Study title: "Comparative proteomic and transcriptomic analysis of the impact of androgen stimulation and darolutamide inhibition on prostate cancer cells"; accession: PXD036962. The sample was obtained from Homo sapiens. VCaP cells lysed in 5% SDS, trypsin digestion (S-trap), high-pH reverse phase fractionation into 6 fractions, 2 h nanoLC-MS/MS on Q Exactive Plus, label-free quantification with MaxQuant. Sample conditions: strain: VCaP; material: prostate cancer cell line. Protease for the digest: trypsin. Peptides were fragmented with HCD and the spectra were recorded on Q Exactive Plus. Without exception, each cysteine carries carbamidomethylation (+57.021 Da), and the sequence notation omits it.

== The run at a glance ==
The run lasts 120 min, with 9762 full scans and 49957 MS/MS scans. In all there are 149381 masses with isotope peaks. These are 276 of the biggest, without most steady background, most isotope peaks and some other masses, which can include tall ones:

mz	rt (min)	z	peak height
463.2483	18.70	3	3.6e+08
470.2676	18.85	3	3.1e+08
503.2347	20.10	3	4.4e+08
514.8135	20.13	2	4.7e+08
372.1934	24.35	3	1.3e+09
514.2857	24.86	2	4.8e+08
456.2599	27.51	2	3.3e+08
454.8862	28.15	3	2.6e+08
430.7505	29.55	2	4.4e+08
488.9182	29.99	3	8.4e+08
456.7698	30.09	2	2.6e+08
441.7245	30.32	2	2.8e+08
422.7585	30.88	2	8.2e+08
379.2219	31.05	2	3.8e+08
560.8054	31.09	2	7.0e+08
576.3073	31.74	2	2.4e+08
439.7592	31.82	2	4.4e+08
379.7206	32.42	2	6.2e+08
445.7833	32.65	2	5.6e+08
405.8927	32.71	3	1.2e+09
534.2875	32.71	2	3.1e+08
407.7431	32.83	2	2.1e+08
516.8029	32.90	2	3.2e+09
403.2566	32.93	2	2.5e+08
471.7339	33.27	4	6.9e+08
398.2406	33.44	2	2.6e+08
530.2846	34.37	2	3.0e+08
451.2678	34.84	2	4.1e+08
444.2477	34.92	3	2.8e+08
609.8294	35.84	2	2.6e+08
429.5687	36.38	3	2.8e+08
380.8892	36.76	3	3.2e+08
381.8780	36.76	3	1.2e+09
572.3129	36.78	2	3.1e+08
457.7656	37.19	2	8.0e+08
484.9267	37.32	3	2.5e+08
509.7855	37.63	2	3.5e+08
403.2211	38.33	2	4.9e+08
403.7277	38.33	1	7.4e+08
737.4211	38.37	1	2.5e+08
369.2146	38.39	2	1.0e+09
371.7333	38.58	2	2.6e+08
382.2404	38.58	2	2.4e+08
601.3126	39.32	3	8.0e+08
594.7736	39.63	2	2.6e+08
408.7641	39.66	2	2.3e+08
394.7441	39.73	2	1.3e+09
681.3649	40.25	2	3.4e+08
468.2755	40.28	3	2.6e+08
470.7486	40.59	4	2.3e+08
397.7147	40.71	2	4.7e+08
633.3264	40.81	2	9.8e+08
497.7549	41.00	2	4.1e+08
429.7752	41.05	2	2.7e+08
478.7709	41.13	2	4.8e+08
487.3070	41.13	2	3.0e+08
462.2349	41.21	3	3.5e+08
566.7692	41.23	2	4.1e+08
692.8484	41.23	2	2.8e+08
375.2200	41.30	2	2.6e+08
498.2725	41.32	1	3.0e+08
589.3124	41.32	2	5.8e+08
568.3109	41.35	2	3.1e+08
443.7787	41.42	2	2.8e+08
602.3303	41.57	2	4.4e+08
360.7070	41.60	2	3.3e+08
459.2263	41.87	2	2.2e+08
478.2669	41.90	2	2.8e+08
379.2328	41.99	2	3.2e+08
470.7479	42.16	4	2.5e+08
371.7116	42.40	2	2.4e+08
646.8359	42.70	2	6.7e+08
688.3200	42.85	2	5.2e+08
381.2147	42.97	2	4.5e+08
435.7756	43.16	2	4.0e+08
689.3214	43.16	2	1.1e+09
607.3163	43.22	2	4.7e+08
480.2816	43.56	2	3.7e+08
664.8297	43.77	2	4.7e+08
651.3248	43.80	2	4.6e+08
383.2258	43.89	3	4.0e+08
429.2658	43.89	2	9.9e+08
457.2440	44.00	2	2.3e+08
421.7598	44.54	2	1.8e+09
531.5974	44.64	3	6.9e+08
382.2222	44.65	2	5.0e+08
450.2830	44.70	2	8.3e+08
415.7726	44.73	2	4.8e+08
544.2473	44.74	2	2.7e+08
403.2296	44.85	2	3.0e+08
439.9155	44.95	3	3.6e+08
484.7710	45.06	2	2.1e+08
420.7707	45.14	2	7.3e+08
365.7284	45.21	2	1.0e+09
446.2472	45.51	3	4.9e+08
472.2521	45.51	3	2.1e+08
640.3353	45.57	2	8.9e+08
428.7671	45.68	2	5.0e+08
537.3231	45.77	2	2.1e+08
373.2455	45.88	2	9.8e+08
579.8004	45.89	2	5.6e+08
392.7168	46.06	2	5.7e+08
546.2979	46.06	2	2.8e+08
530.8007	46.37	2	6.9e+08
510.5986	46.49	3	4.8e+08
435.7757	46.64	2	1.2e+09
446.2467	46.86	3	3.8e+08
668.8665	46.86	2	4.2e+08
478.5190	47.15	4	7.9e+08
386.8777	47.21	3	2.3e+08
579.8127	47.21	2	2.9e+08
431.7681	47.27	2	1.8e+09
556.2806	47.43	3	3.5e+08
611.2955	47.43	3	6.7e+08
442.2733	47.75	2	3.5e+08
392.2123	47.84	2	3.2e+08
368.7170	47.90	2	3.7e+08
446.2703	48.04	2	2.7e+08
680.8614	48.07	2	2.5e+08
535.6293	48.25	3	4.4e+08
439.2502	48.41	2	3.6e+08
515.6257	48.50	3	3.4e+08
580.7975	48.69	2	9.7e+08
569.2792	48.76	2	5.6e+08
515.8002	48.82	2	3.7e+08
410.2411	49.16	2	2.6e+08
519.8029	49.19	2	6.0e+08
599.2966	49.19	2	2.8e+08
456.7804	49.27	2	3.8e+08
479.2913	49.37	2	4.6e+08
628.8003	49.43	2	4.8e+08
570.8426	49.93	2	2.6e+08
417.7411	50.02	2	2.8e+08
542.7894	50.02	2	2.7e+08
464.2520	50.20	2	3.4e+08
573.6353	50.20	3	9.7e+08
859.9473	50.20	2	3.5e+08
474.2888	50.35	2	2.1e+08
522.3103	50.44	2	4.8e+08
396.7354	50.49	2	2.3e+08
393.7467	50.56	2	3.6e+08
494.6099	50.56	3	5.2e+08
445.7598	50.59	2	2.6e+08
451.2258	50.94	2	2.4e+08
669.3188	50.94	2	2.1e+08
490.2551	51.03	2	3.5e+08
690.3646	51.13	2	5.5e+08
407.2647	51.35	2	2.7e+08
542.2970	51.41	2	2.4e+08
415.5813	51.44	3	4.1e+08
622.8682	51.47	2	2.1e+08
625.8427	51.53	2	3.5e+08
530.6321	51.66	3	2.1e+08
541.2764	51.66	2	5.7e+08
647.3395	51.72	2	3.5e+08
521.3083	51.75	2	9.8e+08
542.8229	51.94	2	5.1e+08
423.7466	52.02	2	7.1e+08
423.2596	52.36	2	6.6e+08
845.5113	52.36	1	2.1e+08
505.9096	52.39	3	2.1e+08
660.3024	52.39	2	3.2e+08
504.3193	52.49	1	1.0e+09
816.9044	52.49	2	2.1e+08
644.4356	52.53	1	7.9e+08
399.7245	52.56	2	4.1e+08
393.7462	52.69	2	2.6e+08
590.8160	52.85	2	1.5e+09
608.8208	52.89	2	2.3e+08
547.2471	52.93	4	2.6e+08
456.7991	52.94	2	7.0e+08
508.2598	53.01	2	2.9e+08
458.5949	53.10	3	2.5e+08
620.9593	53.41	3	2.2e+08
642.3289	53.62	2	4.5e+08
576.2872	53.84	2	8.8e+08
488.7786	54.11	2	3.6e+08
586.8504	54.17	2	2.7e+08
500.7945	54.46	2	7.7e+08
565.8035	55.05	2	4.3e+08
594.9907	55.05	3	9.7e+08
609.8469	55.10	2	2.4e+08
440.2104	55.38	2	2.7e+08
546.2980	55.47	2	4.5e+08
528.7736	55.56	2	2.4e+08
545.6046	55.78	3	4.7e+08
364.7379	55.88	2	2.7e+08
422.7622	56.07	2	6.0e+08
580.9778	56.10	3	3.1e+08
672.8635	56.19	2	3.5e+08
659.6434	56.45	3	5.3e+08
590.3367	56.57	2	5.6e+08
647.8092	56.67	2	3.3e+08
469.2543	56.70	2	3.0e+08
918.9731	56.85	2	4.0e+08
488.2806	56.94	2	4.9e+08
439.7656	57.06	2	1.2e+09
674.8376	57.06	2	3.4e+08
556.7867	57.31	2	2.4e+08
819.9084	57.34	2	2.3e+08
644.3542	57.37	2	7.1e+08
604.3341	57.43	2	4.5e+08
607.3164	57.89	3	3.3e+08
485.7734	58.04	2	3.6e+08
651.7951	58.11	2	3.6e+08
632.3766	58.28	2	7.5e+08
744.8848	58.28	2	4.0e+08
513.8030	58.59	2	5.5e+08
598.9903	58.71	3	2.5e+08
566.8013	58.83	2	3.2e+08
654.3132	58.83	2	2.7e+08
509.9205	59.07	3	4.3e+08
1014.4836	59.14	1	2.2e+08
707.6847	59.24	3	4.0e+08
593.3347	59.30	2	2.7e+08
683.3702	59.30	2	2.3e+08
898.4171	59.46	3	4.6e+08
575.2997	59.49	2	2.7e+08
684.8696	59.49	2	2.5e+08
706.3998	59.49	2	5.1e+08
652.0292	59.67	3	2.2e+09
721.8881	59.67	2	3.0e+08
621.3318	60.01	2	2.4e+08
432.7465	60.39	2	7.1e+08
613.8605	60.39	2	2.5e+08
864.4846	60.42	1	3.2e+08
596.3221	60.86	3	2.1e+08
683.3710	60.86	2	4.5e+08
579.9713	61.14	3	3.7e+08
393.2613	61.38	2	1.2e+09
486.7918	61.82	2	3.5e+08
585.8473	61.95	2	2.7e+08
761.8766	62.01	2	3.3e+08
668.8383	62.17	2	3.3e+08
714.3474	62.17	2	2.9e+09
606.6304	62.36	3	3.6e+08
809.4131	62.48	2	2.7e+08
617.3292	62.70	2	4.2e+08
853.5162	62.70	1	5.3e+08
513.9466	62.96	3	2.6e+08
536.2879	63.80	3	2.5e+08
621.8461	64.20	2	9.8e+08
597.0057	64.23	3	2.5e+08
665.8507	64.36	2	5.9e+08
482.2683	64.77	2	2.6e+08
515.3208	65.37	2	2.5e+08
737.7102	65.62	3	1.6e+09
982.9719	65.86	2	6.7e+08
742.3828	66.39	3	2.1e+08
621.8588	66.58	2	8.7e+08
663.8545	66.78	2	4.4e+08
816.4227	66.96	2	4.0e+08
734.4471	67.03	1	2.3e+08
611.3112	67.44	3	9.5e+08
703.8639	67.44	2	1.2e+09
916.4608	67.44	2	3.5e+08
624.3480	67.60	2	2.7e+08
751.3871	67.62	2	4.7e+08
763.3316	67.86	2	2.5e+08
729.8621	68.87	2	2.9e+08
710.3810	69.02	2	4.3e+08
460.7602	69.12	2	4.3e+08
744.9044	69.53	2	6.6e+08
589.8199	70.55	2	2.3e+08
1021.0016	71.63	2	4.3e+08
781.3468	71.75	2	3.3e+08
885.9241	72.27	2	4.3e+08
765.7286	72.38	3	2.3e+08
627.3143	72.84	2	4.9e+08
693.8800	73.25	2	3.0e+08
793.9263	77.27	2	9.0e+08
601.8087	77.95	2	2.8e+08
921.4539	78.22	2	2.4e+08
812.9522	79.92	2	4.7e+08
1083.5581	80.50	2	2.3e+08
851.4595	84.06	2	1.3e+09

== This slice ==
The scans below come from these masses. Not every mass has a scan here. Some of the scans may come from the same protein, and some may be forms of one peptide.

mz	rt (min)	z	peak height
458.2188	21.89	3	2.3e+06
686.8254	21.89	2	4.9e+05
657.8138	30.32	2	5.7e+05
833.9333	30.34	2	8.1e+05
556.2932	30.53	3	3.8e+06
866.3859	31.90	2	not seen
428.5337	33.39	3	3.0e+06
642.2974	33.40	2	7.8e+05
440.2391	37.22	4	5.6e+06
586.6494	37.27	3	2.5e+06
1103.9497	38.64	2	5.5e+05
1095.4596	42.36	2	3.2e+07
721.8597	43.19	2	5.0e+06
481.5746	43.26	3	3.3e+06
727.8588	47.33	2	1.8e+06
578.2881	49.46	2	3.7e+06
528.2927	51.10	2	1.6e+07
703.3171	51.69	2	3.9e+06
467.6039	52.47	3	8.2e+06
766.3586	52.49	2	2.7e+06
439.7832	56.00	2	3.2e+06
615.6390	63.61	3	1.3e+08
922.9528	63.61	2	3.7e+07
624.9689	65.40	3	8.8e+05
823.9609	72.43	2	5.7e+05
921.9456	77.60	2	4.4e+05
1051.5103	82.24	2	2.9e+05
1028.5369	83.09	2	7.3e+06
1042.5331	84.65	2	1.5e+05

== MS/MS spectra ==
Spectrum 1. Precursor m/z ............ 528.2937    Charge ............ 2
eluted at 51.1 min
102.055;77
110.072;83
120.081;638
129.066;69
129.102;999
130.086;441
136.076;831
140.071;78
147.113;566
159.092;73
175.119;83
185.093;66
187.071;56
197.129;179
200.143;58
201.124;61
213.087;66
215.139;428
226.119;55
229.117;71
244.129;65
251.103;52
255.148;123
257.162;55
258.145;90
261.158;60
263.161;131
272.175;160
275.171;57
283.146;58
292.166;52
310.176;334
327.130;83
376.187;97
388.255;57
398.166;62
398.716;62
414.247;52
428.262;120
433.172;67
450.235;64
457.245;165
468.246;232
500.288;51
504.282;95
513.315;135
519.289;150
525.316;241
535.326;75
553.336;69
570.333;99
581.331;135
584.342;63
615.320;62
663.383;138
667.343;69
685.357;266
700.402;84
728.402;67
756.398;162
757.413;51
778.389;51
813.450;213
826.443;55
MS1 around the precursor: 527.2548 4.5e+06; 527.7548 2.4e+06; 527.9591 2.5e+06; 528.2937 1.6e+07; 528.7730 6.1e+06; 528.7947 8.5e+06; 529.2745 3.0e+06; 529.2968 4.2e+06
Possible peptides:
* EIKDIFYK, secure, 99%
Protein: Lanosterol 14-alpha demethylase (CYP51A1, Q16850)
Peak labels:
y1+ 147.113
y2+ 310.176
y3+ 457.245
y4+ 570.333
y5+ 685.357
y6+ 813.450
y1-H2O+ 129.102
y1-NH3+ 130.086
y2-H2O+ 292.166
y5-H2O+ 667.343
y6-NH3++ 398.716
b4-H2O+ 468.246
b5-H2O+ 581.331
b6-H2O+ 728.402
a1+ 102.055
a2+ 215.139
p-H2O++ 519.289
int. DI-CO 201.124
int. DI 229.117
int. KD 244.129
int. IF 261.158
int. DIF 376.187
int. KDIF 504.282
imm. F 120.081
imm. Y 136.076

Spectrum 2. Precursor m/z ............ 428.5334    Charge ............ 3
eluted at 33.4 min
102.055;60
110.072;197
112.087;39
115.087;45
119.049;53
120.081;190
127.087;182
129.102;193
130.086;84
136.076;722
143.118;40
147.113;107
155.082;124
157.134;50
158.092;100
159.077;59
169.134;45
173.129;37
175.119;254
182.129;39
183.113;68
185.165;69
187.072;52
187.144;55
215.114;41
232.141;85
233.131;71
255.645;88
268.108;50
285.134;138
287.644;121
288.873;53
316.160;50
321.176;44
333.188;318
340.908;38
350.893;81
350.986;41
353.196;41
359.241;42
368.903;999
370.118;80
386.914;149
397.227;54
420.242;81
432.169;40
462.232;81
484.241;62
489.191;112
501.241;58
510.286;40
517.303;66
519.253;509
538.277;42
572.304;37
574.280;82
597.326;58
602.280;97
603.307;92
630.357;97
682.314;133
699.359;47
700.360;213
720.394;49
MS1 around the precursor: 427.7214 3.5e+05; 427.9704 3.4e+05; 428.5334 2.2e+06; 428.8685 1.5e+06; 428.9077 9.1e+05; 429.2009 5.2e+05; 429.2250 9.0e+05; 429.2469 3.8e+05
Possible peptides:
* FHM[Oxidation]GLYGETGR, secure, 99%
Protein: Testis-expressed protein 264 (TEX264, Q9Y6I9)
Peak labels:
y1+ 175.119
y2+ 232.141
y3+ 333.188
y4+ 462.232
y5+ 519.253
y6+ 682.314
b2+ 285.134
b3+ 432.169
b4+ 489.191
b5+ 602.280
y1-NH3+ 158.092
y2-NH3+ 215.114
y3-NH3+ 316.160
y5-H2O+ 501.241
b5-CH4SO+ 538.277
a5+ 574.280
int. TG 159.077
int. GE 187.072
imm. E 102.055
imm. H 110.072
imm. R-NH3 112.087
imm. F 120.081
imm. Y 136.076

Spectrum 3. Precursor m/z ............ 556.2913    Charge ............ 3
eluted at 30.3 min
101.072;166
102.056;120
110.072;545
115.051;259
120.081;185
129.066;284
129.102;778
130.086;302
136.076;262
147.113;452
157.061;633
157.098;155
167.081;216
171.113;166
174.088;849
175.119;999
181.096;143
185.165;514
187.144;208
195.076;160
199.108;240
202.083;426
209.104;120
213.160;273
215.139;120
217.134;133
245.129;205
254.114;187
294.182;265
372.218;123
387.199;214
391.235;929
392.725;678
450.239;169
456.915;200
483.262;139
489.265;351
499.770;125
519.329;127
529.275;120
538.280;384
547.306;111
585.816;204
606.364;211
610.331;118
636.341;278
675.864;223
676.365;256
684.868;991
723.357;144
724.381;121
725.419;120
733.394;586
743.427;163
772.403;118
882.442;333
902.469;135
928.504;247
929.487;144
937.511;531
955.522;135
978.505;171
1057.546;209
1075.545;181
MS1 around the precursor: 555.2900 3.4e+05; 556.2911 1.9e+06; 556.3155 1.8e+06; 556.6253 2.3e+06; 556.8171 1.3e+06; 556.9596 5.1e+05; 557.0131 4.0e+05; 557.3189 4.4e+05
Possible peptides:
* NSPPTLEGQHSKPFK, secure, 99%
Protein: Serine/threonine-protein kinase 25 (STK25, O00506)
Peak labels:
y1+ 147.113
y2+ 294.182
y3+ 391.235
y4+ 519.329
y5+ 606.364
y6+ 743.427
y6++ 372.218
y8+ 928.504
y9+ 1057.546
y9++ 529.275
y10++ 585.816
y11++ 636.341
y12++ 684.868
y12+++ 456.915
y13++ 733.394
y13+++ 489.265
b2+ 202.083
y1-H2O+ 129.102
y1-NH3+ 130.086
y6-H2O+ 725.419
y12-H2O++ 675.864
y13-H2O++ 724.381
a2+ 174.088
int. PT-CO 171.113
int. PT-H2O 181.096
int. TL-CO 187.144
int. PT 199.108
int. TL 215.139
int. PF-CO 217.134
int. PF 245.129
imm. Q 101.072
imm. E 102.056
imm. H 110.072
imm. F 120.081
y12-H2O++ isotope 676.365

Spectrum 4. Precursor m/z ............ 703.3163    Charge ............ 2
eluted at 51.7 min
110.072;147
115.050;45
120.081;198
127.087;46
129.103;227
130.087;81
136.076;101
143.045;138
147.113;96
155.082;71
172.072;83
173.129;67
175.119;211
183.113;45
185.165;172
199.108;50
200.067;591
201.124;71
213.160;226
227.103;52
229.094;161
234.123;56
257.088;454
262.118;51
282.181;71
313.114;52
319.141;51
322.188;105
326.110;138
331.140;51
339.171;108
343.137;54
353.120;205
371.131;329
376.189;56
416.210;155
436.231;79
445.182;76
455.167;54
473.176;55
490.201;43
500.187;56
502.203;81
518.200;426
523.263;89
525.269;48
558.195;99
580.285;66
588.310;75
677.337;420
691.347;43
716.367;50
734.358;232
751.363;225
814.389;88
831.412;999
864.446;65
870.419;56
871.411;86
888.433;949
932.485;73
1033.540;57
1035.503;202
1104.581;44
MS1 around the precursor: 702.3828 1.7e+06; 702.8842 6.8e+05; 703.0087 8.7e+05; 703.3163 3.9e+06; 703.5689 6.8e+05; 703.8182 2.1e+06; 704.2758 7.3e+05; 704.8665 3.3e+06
Possible peptides:
* [Formyl]-GGGGNFGPGPGSNFR, probable, 85%
Protein: Heterogeneous nuclear ribonucleoproteins A2/B1 (HNRNPA2B1, P22626)
Peak labels:
y1+ 175.119
y2+ 322.188
y3+ 436.231
y4+ 523.263
y5+ 580.285
y6+ 677.337
y7+ 734.358
y8+ 831.412
y8++ 416.210
y9+ 888.433
y10+ 1035.503
b2+ 143.045
b3+ 200.067
b4+ 257.088
b5+ 371.131
b6+ 518.200
y8-NH3+ 814.389
y9-H2O+ 870.419
y9-NH3+ 871.411
b5-H2O+ 353.120
b6-H2O+ 500.187
b7-NH3+ 558.195
a2+ 115.050
a3+ 172.072
a4+ 229.094
a5+ 343.137
a6+ 490.201
int. GP-CO 127.087
int. GP 155.082
int. NF-CO 234.123
int. NF 262.118
int. GNF 319.141
imm. F 120.081

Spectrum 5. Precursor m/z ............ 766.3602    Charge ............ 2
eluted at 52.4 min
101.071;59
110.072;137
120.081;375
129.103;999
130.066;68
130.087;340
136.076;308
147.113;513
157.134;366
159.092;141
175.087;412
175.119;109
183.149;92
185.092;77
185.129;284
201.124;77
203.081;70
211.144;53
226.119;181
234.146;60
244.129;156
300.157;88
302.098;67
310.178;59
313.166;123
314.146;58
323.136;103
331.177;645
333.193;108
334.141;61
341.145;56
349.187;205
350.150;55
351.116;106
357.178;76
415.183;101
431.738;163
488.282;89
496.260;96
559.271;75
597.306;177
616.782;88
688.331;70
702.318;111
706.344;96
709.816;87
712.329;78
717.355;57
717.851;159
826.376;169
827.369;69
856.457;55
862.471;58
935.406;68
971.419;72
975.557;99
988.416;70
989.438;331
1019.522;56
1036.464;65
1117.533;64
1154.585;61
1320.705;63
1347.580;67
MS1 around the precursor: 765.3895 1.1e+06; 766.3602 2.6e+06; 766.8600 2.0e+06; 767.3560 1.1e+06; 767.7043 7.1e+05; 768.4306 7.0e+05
Possible peptides: no peptide assigned

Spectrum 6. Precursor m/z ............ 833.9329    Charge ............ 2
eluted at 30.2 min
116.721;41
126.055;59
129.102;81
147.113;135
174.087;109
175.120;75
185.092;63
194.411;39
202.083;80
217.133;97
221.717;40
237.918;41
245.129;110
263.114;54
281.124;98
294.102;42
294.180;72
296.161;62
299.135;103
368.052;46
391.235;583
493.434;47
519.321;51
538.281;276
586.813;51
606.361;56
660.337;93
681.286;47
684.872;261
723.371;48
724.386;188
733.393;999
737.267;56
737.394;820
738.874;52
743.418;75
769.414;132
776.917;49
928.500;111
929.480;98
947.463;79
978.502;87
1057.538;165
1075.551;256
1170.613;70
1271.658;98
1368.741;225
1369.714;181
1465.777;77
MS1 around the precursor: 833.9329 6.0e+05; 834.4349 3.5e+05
Same neutral mass as scan 3, in a different charge state and at about the same time. Shared peaks include that scan's y3+, y4+, y5+, y6+, y8+, y9+, y12++ and y13++.
Possible peptides:
* NSPPTLEGQHSKPFK, secure, 99%
Protein: Serine/threonine-protein kinase 25 (STK25, O00506)
Peak labels:
y1+ 147.113
y2+ 294.180
y3+ 391.235
y4+ 519.321
y5+ 606.361
y6+ 743.418
y8+ 928.500
y9+ 1057.538
y10+ 1170.613
y11+ 1271.658
y12+ 1368.741
y12++ 684.872
y13+ 1465.777
y13++ 733.393
y14++ 776.917
b2+ 202.083
b3+ 299.135
y1-H2O+ 129.102
y13-H2O++ 724.386
b3-H2O+ 281.124
a2+ 174.087
int. SP 185.092
int. PF-CO 217.133
int. PF 245.129
int. PPT 296.161

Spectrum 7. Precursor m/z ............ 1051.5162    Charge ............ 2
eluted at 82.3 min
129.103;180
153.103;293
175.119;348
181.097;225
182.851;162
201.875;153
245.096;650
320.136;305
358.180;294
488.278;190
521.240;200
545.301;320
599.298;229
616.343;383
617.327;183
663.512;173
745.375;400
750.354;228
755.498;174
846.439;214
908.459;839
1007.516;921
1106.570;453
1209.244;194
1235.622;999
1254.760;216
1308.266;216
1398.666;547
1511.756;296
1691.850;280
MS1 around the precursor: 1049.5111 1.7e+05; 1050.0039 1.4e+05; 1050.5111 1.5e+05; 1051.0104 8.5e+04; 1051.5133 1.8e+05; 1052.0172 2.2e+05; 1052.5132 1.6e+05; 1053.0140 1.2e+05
Possible peptides:
* ATSSPM[Oxidation]LYEVVYEAGALER, secure, 99%
Protein: Cyclic AMP-responsive element-binding protein 3-like protein 4 (CREB3L4, Q8TEY5)
Peak labels:
y1+ 175.119
y4+ 488.278
y5+ 545.301
y6+ 616.343
y7+ 745.375
y8+ 908.459
y9+ 1007.516
y10+ 1106.570
y11+ 1235.622
y12+ 1398.666
y13+ 1511.756
y15-CH4SO+ 1691.850
int. PM[Oxidation] 245.096
int. PM[Oxidation]L 358.180
int. PM[Oxidation]LY 521.240

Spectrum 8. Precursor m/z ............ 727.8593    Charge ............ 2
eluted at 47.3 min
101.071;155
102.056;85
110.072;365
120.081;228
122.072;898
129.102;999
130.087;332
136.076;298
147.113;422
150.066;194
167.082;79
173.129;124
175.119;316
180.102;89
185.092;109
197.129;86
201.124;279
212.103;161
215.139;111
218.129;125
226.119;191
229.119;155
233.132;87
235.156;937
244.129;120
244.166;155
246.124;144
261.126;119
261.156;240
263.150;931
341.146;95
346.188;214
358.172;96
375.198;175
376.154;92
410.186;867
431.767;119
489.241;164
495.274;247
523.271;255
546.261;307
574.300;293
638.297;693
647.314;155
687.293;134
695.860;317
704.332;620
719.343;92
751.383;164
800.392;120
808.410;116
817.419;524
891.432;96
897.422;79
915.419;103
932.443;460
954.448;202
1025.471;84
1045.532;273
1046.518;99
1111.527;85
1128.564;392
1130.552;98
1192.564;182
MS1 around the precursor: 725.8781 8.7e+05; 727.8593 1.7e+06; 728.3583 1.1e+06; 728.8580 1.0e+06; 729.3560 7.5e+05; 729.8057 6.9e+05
Possible peptides:
* [Formyl]-HIMIDLGTGNNNK, probable, 90%
Protein: Thioredoxin-like protein 4A (TXNL4A, P83876)
Peak labels:
y1+ 147.113
y2+ 261.156
y3+ 375.198
y4+ 489.241
y5+ 546.261
y6+ 647.314
y7+ 704.332
y8+ 817.419
y9+ 932.443
y10+ 1045.532
b3+ 410.186
b4+ 523.271
b5+ 638.297
b6+ 751.383
b7+ 808.410
y1-H2O+ 129.102
y1-NH3+ 130.087
y2-NH3+ 244.129
y3-NH3+ 358.172
y8-NH3+ 800.392
y9-NH3+ 915.419
b8-H2O+ 891.432
a4+ 495.274
p-NH3++ 719.343
int. ID-CO 201.124
int. ID 229.119
imm. H 110.072

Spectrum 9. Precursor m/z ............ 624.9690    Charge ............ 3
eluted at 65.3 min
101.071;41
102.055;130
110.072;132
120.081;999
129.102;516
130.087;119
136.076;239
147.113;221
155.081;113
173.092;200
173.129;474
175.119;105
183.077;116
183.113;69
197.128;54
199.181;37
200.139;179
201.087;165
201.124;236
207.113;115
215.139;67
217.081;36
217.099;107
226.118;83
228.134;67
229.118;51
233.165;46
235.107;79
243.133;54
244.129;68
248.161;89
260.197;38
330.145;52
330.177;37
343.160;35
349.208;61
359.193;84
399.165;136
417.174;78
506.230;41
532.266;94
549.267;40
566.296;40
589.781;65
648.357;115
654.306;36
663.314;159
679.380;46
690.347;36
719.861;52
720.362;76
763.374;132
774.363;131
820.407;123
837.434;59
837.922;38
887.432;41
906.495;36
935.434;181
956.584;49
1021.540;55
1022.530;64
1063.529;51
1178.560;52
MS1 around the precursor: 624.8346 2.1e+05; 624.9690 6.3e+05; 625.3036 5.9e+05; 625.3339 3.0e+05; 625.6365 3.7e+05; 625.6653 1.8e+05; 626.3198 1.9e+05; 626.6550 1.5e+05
Possible peptides:
* EAFSLFDKDGDGT[Formyl]ITTK, favoured, 70%
* EAFSLFDKDGDGTIT[Formyl]TK, outside chance, 15%
The fragments leave the site open.
Protein: Calmodulin-1 (CALM1, P0DP23)
Peak labels, taking the likeliest candidate:
y1+ 147.113
y2+ 248.161
y3+ 349.208
y6+ 648.357
y8+ 820.407
y9+ 935.434
y10+ 1063.529
y10++ 532.266
y11+ 1178.560
y11++ 589.781
y12++ 663.314
y13++ 719.861
b2+ 201.087
y1-H2O+ 129.102
y1-NH3+ 130.087
y12-H2O++ 654.306
b2-H2O+ 183.077
b3-H2O+ 330.145
b4-H2O+ 417.174
a1+ 102.055
a2+ 173.092
int. SL-CO 173.129
int. SL-H2O 183.113
int. IT-H2O 197.128
int. SL 201.124
int. FS-CO 207.113
int. IT 215.139
int. FS-H2O 217.099
int. FS 235.107
int. T[Formyl]I 243.133
int. DK 244.129
imm. F 120.081
y13++ isotope 720.362

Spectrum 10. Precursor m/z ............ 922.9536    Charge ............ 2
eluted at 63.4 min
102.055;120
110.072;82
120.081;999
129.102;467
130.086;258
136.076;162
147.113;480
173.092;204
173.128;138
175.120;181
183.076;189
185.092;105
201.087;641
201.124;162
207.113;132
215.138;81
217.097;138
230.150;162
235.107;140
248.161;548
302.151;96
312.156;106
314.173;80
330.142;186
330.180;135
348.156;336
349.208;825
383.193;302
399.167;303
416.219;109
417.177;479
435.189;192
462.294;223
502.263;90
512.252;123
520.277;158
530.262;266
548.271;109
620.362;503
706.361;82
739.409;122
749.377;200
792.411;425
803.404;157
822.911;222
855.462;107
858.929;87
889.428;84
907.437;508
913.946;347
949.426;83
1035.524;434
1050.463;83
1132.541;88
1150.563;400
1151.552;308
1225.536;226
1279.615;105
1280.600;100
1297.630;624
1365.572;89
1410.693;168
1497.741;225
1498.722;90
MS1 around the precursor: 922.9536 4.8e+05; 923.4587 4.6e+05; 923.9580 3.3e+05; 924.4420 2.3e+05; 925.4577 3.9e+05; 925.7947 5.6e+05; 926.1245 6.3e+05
Possible peptides:
* EAFSLFDKDGDGTITTK, secure, 99%
Protein: Calmodulin-1 (CALM1, P0DP23)
Peak labels:
y1+ 147.113
y2+ 248.161
y3+ 349.208
y4+ 462.294
y6+ 620.362
y8+ 792.411
y9+ 907.437
y10+ 1035.524
y11+ 1150.563
y12+ 1297.630
y14+ 1497.741
y14++ 749.377
y15++ 822.911
b2+ 201.087
b3+ 348.156
b4+ 435.189
b5+ 548.271
b11+ 1225.536
y1-H2O+ 129.102
y1-NH3+ 130.086
y2-H2O+ 230.150
y9-H2O+ 889.428
y11-H2O+ 1132.541
y12-H2O+ 1279.615
y12-NH3+ 1280.600
b2-H2O+ 183.076
b3-H2O+ 330.142
b4-H2O+ 417.177
b5-H2O+ 530.262
a1+ 102.055
a2+ 173.092
a5+ 520.277
p-H2O++ 913.946
int. SL-CO 173.128
int. SL 201.124
int. FS-CO 207.113
int. TI 215.138
int. FS-H2O 217.097
int. FS 235.107
imm. F 120.081

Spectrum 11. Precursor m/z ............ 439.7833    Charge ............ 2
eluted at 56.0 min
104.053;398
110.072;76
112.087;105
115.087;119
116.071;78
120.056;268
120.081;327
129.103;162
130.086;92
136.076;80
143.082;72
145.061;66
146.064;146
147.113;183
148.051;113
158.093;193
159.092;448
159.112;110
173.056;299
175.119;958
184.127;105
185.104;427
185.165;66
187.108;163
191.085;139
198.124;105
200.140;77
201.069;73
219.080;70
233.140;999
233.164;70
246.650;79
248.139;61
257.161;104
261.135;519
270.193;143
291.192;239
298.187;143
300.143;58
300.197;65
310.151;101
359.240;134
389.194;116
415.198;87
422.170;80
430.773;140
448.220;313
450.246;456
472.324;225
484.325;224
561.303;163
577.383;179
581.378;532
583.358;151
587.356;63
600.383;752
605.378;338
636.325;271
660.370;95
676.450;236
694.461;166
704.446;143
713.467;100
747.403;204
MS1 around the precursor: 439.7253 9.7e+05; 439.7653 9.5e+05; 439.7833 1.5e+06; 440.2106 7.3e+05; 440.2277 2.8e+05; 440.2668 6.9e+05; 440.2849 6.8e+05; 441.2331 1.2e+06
Possible peptides:
* [Formyl]-RLPPIVR, favoured, 80%
Protein: Spermine synthase (SMS, P52788) (or a close relative), if the peptide is right
Peak labels:
y1+ 175.119
y4+ 484.325
y5+ 581.378
y5++ 291.192
y6+ 694.461
b1+ 185.104
b2+ 298.187
b4++ 246.650
b5+ 605.378
b6+ 704.446
y1-NH3+ 158.093
y2-NH3+ 257.161
a2+ 270.193
a5+ 577.383
a6+ 676.450
p-H2O++ 430.773
imm. R-NH3 112.087

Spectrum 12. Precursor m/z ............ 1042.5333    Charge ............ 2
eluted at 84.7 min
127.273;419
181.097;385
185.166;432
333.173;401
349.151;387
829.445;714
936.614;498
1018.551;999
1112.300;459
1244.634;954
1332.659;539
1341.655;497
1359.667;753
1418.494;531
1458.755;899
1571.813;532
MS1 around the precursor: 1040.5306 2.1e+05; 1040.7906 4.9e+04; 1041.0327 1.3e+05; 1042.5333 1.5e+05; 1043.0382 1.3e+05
Possible peptides:
* GPTEQLVS[Formyl]PEPEVYEILR, uncertain, 40%
Protein: Protein phosphatase 1B (PPM1B, O75688), if the peptide is right
Peak labels:
y8+ 1018.551
y10+ 1244.634
y11+ 1359.667
y12+ 1458.755
y13+ 1571.813
y11-H2O+ 1341.655

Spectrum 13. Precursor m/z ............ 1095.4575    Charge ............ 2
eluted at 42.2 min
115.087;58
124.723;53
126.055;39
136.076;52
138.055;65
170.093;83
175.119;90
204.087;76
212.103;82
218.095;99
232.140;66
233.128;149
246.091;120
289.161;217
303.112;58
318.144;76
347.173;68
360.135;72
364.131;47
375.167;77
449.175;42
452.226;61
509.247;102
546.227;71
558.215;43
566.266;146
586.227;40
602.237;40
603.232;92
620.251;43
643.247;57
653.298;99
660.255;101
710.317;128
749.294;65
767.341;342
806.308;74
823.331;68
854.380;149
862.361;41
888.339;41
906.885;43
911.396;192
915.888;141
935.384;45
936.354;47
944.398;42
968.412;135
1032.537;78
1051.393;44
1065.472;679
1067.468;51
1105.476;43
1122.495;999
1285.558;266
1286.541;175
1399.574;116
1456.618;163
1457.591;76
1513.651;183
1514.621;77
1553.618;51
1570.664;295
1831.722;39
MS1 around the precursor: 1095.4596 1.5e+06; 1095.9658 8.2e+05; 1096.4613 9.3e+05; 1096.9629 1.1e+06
Possible peptides:
* NMGGPYGGGNYGPGGSGGSGGYGGR, secure, 99%
Protein: Heterogeneous nuclear ribonucleoproteins A2/B1 (HNRNPA2B1, P22626)
Peak labels:
y1+ 175.119
y2+ 232.140
y3+ 289.161
y4+ 452.226
y5+ 509.247
y6+ 566.266
y7+ 653.298
y8+ 710.317
y9+ 767.341
y10+ 854.380
y11+ 911.396
y12+ 968.412
y13+ 1065.472
y14+ 1122.495
y15+ 1285.558
y17+ 1456.618
y18+ 1513.651
y19+ 1570.664
y21++ 915.888
y22++ 944.398
b2+ 246.091
b3+ 303.112
b4+ 360.135
b6+ 620.251
y14-NH3+ 1105.476
y19-NH3+ 1553.618
y21-H2O++ 906.885
y22-H2O++ 935.384
b6-H2O+ 602.237
b6-NH3+ 603.232
b10-NH3+ 888.339
b11-NH3+ 1051.393
a2+ 218.095
int. GGP 212.103
int. GPY 318.144
int. GGPY 375.167
int. PYGGGN 546.227
imm. Y 136.076

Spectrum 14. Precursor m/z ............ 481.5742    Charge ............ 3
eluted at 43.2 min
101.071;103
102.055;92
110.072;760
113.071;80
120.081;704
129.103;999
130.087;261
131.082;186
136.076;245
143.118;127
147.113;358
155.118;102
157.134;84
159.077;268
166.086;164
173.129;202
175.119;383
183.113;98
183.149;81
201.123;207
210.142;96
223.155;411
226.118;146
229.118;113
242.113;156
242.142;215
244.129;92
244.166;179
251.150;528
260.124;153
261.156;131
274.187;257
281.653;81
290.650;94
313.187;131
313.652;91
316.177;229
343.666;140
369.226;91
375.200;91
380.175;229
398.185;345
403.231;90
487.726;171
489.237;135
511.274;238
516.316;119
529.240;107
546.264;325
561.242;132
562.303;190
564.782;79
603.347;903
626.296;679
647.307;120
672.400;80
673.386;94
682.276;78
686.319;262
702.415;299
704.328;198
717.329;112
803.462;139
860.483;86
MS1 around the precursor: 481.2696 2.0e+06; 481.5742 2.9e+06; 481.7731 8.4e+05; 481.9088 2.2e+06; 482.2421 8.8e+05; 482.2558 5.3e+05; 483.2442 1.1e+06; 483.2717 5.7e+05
Relative to scan 8, this peptide measures about 12.00 Da lighter. Shared peaks include that scan's y1+, y2+, y3+, y4+, y5+, y6+ and y7+. Moved by the same mass: scan 8's b3+ to 398.185, b4+ to 511.274, b5+ to 626.296.
Possible peptides:
* HIM[Oxidation]IDLGTGNNNK, secure, 99%
Protein: Thioredoxin-like protein 4A (TXNL4A, P83876)
Peak labels:
y1+ 147.113
y2+ 261.156
y2++ 131.082
y3+ 375.200
y4+ 489.237
y5+ 546.264
y6+ 647.307
y7+ 704.328
b2+ 251.150
b3+ 398.185
b4+ 511.274
b5+ 626.296
b5++ 313.652
y1-H2O+ 129.103
y1-NH3+ 130.087
y2-NH3+ 244.129
y5-NH3+ 529.240
y7-H2O+ 686.319
y7-H2O++ 343.666
b3-H2O+ 380.175
b5-CH4SO+ 562.303
a2+ 223.155
int. GT 159.077
int. ID-CO 201.123
int. ID 229.118
imm. H 110.072

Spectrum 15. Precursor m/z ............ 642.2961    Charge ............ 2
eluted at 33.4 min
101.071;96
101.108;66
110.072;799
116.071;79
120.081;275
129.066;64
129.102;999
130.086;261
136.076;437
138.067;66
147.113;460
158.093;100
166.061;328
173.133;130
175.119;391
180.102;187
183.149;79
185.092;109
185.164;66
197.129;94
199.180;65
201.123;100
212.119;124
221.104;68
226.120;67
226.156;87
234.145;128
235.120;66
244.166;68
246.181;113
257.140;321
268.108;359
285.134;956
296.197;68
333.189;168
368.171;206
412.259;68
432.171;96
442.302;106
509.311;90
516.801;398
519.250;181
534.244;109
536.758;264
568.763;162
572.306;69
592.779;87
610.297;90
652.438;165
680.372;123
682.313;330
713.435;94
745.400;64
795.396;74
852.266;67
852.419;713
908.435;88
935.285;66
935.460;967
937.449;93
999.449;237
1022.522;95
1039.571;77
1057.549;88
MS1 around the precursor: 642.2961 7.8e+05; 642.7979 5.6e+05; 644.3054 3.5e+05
Same neutral mass as scan 2, in a different charge state and at about the same time. Shared peaks include that scan's b2+, b3+, y1+, y3+, y5+ and y6+.
Possible peptides:
* FHM[Oxidation]GLYGETGR, secure, 99%
Protein: Testis-expressed protein 264 (TEX264, Q9Y6I9)
Peak labels:
y1+ 175.119
y3+ 333.189
y5+ 519.250
y6+ 682.313
y7+ 795.396
y8+ 852.419
y9+ 999.449
y10++ 568.763
b2+ 285.134
b3+ 432.171
y1-NH3+ 158.093
y9-CH4SO+ 935.460
y10-CH4SO++ 536.758
b3-CH4SO+ 368.171
a2+ 257.140
p-CH4SO++ 610.297
imm. H 110.072
imm. F 120.081
imm. Y 136.076

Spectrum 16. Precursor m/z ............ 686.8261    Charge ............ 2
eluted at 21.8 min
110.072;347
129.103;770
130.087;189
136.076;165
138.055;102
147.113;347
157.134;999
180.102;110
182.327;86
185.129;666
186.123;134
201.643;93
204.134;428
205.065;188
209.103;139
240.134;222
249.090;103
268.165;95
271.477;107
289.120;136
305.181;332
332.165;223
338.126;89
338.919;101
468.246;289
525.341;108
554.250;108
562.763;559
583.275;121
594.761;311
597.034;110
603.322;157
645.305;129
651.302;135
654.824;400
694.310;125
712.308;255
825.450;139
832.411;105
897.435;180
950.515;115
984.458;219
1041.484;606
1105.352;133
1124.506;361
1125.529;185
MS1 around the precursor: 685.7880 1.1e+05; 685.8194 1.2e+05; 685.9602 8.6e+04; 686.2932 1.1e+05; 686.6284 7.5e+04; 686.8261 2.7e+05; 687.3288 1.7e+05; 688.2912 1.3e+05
Possible peptides:
* AIM[Oxidation]GSGKEDYTGK, secure, 99%
Protein: Spermine synthase (SMS, P52788)
Peak labels:
y1+ 147.113
y2+ 204.134
y3+ 305.181
y4+ 468.246
y5+ 583.275
y6+ 712.308
y8+ 897.435
y9+ 984.458
y10+ 1041.484
y11++ 594.761
y12++ 651.302
b2+ 185.129
b3+ 332.165
y1-H2O+ 129.103
y1-NH3+ 130.087
y2-H2O+ 186.123
y6-H2O+ 694.310
y11-CH4SO++ 562.763
b3-CH4SO+ 268.165
a2+ 157.134
p-CH4SO++ 654.824
int. M[Oxidation]G 205.065
imm. Y 136.076

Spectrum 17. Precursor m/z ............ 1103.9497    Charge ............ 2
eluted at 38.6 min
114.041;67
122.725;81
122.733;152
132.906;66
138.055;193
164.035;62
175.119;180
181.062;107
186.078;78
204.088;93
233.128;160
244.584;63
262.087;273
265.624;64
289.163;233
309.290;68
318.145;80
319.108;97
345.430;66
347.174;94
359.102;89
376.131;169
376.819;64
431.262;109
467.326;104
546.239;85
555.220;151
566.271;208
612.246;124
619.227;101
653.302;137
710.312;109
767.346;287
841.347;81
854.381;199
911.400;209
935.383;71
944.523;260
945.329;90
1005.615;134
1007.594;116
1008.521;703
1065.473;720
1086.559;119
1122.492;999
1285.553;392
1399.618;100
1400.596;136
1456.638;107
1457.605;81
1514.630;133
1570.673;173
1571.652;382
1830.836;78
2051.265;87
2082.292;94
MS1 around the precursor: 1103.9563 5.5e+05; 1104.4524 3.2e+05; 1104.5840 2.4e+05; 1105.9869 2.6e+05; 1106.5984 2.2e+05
Relative to scan 13, the neutral mass is about 16.98 Da heavier. The peaks in common include scan 13's y6+, y7+, y9+, y10+, y11+, y13+, y14+ and y15+.
Possible peptides:
* NM[Oxidation]GGPYGGGN[Deamidated]YGPGGSGGSGGYGGR, secure, 98%
Protein: Heterogeneous nuclear ribonucleoproteins A2/B1 (HNRNPA2B1, P22626)
Peak labels:
y1+ 175.119
y3+ 289.163
y6+ 566.271
y7+ 653.302
y9+ 767.346
y10+ 854.381
y11+ 911.400
y13+ 1065.473
y14+ 1122.492
y15+ 1285.553
y16+ 1400.596
y17+ 1457.605
y18+ 1514.630
y19+ 1571.652
b2+ 262.087
b3+ 319.108
b4+ 376.131
b4-NH3+ 359.102
b6-NH3+ 619.227
int. GPY 318.145

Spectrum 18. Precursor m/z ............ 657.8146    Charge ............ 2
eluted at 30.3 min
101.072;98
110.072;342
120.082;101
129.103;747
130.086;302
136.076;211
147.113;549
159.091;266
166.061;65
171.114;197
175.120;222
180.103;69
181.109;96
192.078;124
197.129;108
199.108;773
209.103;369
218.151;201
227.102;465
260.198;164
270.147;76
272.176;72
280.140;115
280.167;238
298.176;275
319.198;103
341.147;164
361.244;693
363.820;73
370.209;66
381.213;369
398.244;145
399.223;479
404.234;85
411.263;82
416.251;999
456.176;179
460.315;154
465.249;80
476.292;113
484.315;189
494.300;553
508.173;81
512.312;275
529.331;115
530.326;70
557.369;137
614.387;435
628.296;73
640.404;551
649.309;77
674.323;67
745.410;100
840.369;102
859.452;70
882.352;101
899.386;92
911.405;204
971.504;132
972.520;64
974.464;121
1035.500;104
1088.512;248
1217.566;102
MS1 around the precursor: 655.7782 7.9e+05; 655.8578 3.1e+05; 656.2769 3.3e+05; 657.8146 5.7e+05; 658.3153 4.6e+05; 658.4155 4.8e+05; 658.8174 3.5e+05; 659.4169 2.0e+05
Possible peptides:
* PENDNSELPTAK, secure, 99%
Protein: Ubiquitin carboxyl-terminal hydrolase 7 (USP7, Q93009)
Peak labels:
y1+ 147.113
y2+ 218.151
y3+ 319.198
y4+ 416.251
y5+ 529.331
y7+ 745.410
y8+ 859.452
y10+ 1088.512
y11+ 1217.566
b2+ 227.102
b3+ 341.147
b4+ 456.176
b8+ 899.386
y1-H2O+ 129.103
y1-NH3+ 130.086
y4-H2O+ 398.244
y4-NH3+ 399.223
y5-NH3+ 512.312
b8-NH3+ 882.352
a2+ 199.108
int. PTA 270.147

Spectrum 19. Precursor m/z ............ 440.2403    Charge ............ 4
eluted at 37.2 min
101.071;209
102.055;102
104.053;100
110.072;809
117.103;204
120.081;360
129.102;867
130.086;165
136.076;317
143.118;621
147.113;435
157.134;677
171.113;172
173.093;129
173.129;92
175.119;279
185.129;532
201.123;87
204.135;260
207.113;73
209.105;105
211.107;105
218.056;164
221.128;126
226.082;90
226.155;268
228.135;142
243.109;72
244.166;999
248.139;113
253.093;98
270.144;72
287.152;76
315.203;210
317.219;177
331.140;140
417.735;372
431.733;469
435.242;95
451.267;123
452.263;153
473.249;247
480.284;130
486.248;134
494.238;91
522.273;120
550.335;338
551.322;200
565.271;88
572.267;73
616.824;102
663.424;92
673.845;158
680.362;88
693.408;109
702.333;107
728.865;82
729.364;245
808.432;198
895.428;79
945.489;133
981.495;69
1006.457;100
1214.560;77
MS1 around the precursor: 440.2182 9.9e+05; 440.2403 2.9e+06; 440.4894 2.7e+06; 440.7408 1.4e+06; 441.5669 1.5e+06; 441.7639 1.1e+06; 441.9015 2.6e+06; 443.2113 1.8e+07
Possible peptides:
* LAVQNSSLHDIQHAPK, secure, 99%
Protein: TATA-binding protein-associated factor 172 (BTAF1, O14981)
Peak labels:
y1+ 147.113
y2+ 244.166
y3+ 315.203
y4+ 452.263
y6+ 693.408
y7+ 808.432
y8+ 945.489
y8++ 473.249
y11++ 616.824
y12++ 673.845
b2+ 185.129
y1-H2O+ 129.102
y1-NH3+ 130.086
y2-H2O+ 226.155
y13-H2O++ 728.865
y13-NH3++ 729.364
a2+ 157.134
int. HDIQ 494.238
imm. Q 101.071
imm. H 110.072

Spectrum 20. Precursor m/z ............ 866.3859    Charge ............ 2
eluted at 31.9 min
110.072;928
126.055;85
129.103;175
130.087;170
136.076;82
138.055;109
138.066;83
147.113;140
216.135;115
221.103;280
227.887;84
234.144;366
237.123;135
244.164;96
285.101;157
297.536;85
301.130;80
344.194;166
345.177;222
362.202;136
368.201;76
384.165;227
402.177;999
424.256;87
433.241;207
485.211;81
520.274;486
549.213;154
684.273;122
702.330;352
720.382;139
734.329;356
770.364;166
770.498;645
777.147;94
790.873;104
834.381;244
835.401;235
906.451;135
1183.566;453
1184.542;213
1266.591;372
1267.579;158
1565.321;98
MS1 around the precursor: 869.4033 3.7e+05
Possible peptides:
* TYHM[Oxidation]YNADSISAQSK, secure, 99%
Protein: SLIT-ROBO Rho GTPase-activating protein 2 (SRGAP2, O75044) (or a close relative)
Peak labels:
y1+ 147.113
y2+ 234.144
y3+ 362.202
y4+ 433.241
y5+ 520.274
y7+ 720.382
y9+ 906.451
y11+ 1183.566
y13++ 734.329
b3+ 402.177
b4+ 549.213
y1-H2O+ 129.103
y1-NH3+ 130.087
y2-H2O+ 216.135
y3-H2O+ 344.194
y3-NH3+ 345.177
y12-CH4SO+ 1266.591
y13-CH4SO++ 702.330
b3-H2O+ 384.165
b4-CH4SO+ 485.211
a2+ 237.123
p-CH4SO++ 834.381
int. HM[Oxidation] 285.101
int. YH 301.130
imm. H 110.072
imm. Y 136.076

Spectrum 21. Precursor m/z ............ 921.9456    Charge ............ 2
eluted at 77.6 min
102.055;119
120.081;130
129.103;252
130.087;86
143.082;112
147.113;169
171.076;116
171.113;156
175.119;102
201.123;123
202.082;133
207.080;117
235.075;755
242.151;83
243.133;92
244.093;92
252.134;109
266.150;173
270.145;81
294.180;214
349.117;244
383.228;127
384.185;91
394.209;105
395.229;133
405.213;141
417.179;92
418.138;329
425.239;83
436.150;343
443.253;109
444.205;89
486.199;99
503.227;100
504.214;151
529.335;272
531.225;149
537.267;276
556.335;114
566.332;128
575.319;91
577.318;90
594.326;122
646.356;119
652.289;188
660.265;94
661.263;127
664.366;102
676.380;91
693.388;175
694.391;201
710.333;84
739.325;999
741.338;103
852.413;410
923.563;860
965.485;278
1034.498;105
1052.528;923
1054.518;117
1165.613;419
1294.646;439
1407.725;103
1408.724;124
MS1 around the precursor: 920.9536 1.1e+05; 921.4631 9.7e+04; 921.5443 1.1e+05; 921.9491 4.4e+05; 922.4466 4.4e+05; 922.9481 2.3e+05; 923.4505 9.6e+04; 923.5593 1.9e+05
Possible peptides:
* M[Oxidation]SNSLEISLISDNEFK, secure, 99%
Protein: Glycerophosphocholine phosphodiesterase GPCPD1 (GPCPD1, Q9NPB8)
Peak labels:
y1+ 147.113
y2+ 294.180
y4+ 537.267
y5+ 652.289
y6+ 739.325
y7+ 852.413
y8+ 965.485
y9+ 1052.528
y10+ 1165.613
y11+ 1294.646
y12+ 1407.725
b2+ 235.075
b3+ 349.117
b4+ 436.150
y1-H2O+ 129.103
y1-NH3+ 130.087
y3-H2O+ 405.213
y9-H2O+ 1034.498
b2-CH4SO+ 171.076
b4-H2O+ 418.138
b5-H2O+ 531.225
b6-H2O+ 660.265
a2+ 207.080
int. SL 201.123
int. SN 202.082
int. LE 243.133
int. NE 244.093
int. SLEI 443.253
int. NSLE 444.205
imm. E 102.055
imm. F 120.081
y12+ isotope 1408.724

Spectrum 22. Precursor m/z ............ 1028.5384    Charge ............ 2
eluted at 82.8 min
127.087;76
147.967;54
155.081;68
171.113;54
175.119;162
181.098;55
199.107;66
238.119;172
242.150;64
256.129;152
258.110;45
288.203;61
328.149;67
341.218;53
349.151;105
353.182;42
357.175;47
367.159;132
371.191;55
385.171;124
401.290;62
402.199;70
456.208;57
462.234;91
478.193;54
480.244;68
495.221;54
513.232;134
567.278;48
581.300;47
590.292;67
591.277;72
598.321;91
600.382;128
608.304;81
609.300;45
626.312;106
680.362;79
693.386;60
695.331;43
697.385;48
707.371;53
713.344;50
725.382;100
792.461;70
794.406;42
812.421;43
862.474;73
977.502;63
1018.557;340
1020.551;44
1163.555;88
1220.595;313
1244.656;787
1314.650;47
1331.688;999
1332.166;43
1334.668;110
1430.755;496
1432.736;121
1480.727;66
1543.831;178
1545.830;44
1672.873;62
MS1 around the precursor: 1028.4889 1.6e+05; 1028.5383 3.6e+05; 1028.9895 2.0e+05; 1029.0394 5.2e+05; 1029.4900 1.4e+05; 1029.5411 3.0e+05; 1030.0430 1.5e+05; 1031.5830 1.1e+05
Possible peptides:
* GPTEQLVSPEPEVYEILR, secure, 99%
Protein: Protein phosphatase 1B (PPM1B, O75688)
Peak labels:
y1+ 175.119
y2+ 288.203
y3+ 401.290
y5+ 693.386
y6+ 792.461
y8+ 1018.557
y10+ 1244.656
y11+ 1331.688
y12+ 1430.755
y13+ 1543.831
b2+ 155.081
b3+ 256.129
b4+ 385.171
b5+ 513.232
b6+ 626.312
b7+ 725.382
b8+ 812.421
y11-NH3+ 1314.650
b3-H2O+ 238.119
b4-H2O+ 367.159
b5-H2O+ 495.221
b6-H2O+ 608.304
b7-H2O+ 707.371
b8-H2O+ 794.406
a2+ 127.087
a4+ 357.175
a6+ 598.321
a7+ 697.385
int. PT-CO 171.113
int. PT-H2O 181.098
int. PT 199.107
int. QL 242.150
int. EQ 258.110
int. PTE 328.149
int. QLV 341.218
int. EQL-H2O 353.182
int. EQL 371.191
int. PTEQ 456.208
Probable second peptide in the scan: STNGDTFLGGEDFDQALLR (2+), giving y5+ 600.382, y7+ 862.474, y8+ 977.502, y11+ 1220.595

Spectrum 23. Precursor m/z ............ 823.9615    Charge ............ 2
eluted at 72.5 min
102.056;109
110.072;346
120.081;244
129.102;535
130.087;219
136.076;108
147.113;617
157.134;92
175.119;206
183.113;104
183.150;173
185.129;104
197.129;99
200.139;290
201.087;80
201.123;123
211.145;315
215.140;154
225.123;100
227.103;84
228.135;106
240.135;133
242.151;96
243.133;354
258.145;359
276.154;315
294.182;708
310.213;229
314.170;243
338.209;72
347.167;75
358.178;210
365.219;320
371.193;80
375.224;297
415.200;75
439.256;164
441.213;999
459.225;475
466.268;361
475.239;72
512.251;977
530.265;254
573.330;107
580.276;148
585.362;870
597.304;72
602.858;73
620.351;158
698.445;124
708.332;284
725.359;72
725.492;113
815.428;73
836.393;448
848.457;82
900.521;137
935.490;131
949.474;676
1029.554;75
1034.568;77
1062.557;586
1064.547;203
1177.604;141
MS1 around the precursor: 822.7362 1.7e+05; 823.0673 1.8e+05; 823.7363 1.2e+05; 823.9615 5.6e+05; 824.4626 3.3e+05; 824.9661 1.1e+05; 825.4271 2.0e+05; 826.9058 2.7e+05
Possible peptides:
* [Formyl]-TLAEHQQLIPLVEK, favoured, 80%
* T[Formyl]LAEHQQLIPLVEK, outside chance, 5%
The fragments leave the site open.
Protein: Ubiquitin carboxyl-terminal hydrolase isozyme L5 (UCHL5, Q9Y5K5)
Peak labels, taking the likeliest candidate:
y1+ 147.113
y2+ 276.154
y3+ 375.224
y5+ 585.362
y6+ 698.445
y10++ 602.858
b2+ 243.133
b3+ 314.170
b5+ 580.276
b6+ 708.332
b7+ 836.393
b8+ 949.474
b8++ 475.239
b9+ 1062.557
y1-H2O+ 129.102
y1-NH3+ 130.087
y2-H2O+ 258.145
b2-H2O+ 225.123
a1+ 102.056
a2+ 215.140
a9+ 1034.568
int. LA-CO 157.134
int. IP-CO 183.150
int. LA 185.129
int. AE 201.087
int. IP 211.145
int. QL 242.151
int. PLV 310.213
int. PLVE 439.256
imm. H 110.072

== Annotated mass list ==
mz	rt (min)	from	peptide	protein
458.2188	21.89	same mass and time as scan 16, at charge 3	AIM[Oxidation]GSGKEDYTGK	SMS
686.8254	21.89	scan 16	AIM[Oxidation]GSGKEDYTGK	SMS
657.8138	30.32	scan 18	PENDNSELPTAK	USP7
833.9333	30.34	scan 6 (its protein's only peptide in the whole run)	NSPPTLEGQHSKPFK	STK25 (rests on one peptide)
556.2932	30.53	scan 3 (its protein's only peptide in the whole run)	NSPPTLEGQHSKPFK	STK25 (rests on one peptide)
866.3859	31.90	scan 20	TYHM[Oxidation]YNADSISAQSK	SRGAP2 (or a close relative)
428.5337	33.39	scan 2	FHM[Oxidation]GLYGETGR	TEX264
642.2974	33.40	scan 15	FHM[Oxidation]GLYGETGR	TEX264
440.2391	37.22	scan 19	LAVQNSSLHDIQHAPK	BTAF1
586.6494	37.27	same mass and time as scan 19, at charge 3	LAVQNSSLHDIQHAPK	BTAF1
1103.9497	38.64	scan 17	NM[Oxidation]GGPYGGGN[Deamidated]YGPGGSGGSGGYGGR	HNRNPA2B1
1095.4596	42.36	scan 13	NMGGPYGGGNYGPGGSGGSGGYGGR	HNRNPA2B1
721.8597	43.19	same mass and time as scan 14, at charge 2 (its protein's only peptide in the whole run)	HIM[Oxidation]IDLGTGNNNK	TXNL4A (rests on one peptide)
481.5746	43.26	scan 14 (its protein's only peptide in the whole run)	HIM[Oxidation]IDLGTGNNNK	TXNL4A (rests on one peptide)
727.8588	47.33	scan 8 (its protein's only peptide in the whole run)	[Formyl]-HIMIDLGTGNNNK	TXNL4A (rests on one peptide)
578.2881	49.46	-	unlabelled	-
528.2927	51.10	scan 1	EIKDIFYK	CYP51A1
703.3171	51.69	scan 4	[Formyl]-GGGGNFGPGPGSNFR	HNRNPA2B1
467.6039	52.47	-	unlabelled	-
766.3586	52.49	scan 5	unlabelled	-
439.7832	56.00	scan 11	[Formyl]-RLPPIVR (uncertain)	SMS (or a close relative), if the peptide is right
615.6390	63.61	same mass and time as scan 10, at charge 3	EAFSLFDKDGDGTITTK	CALM1
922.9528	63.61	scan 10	EAFSLFDKDGDGTITTK	CALM1
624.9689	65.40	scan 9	EAFSLFDKDGDGT[Formyl]ITTK (site uncertain)	CALM1
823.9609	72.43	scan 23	[Formyl]-TLAEHQQLIPLVEK (site uncertain)	UCHL5
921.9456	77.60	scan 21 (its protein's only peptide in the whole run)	M[Oxidation]SNSLEISLISDNEFK	GPCPD1 (rests on one peptide)
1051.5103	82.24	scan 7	ATSSPM[Oxidation]LYEVVYEAGALER	CREB3L4
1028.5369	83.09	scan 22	GPTEQLVSPEPEVYEILR	PPM1B
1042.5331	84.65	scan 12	GPTEQLVS[Formyl]PEPEVYEILR (only a guess)	PPM1B, if the peptide is right

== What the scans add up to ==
- Scans 4, 13 and 17: 2 peptides of Heterogeneous nuclear ribonucleoproteins A2/B1 (HNRNPA2B1, P22626). These scans cover residues 214-228 and 326-350 of its 353 residues.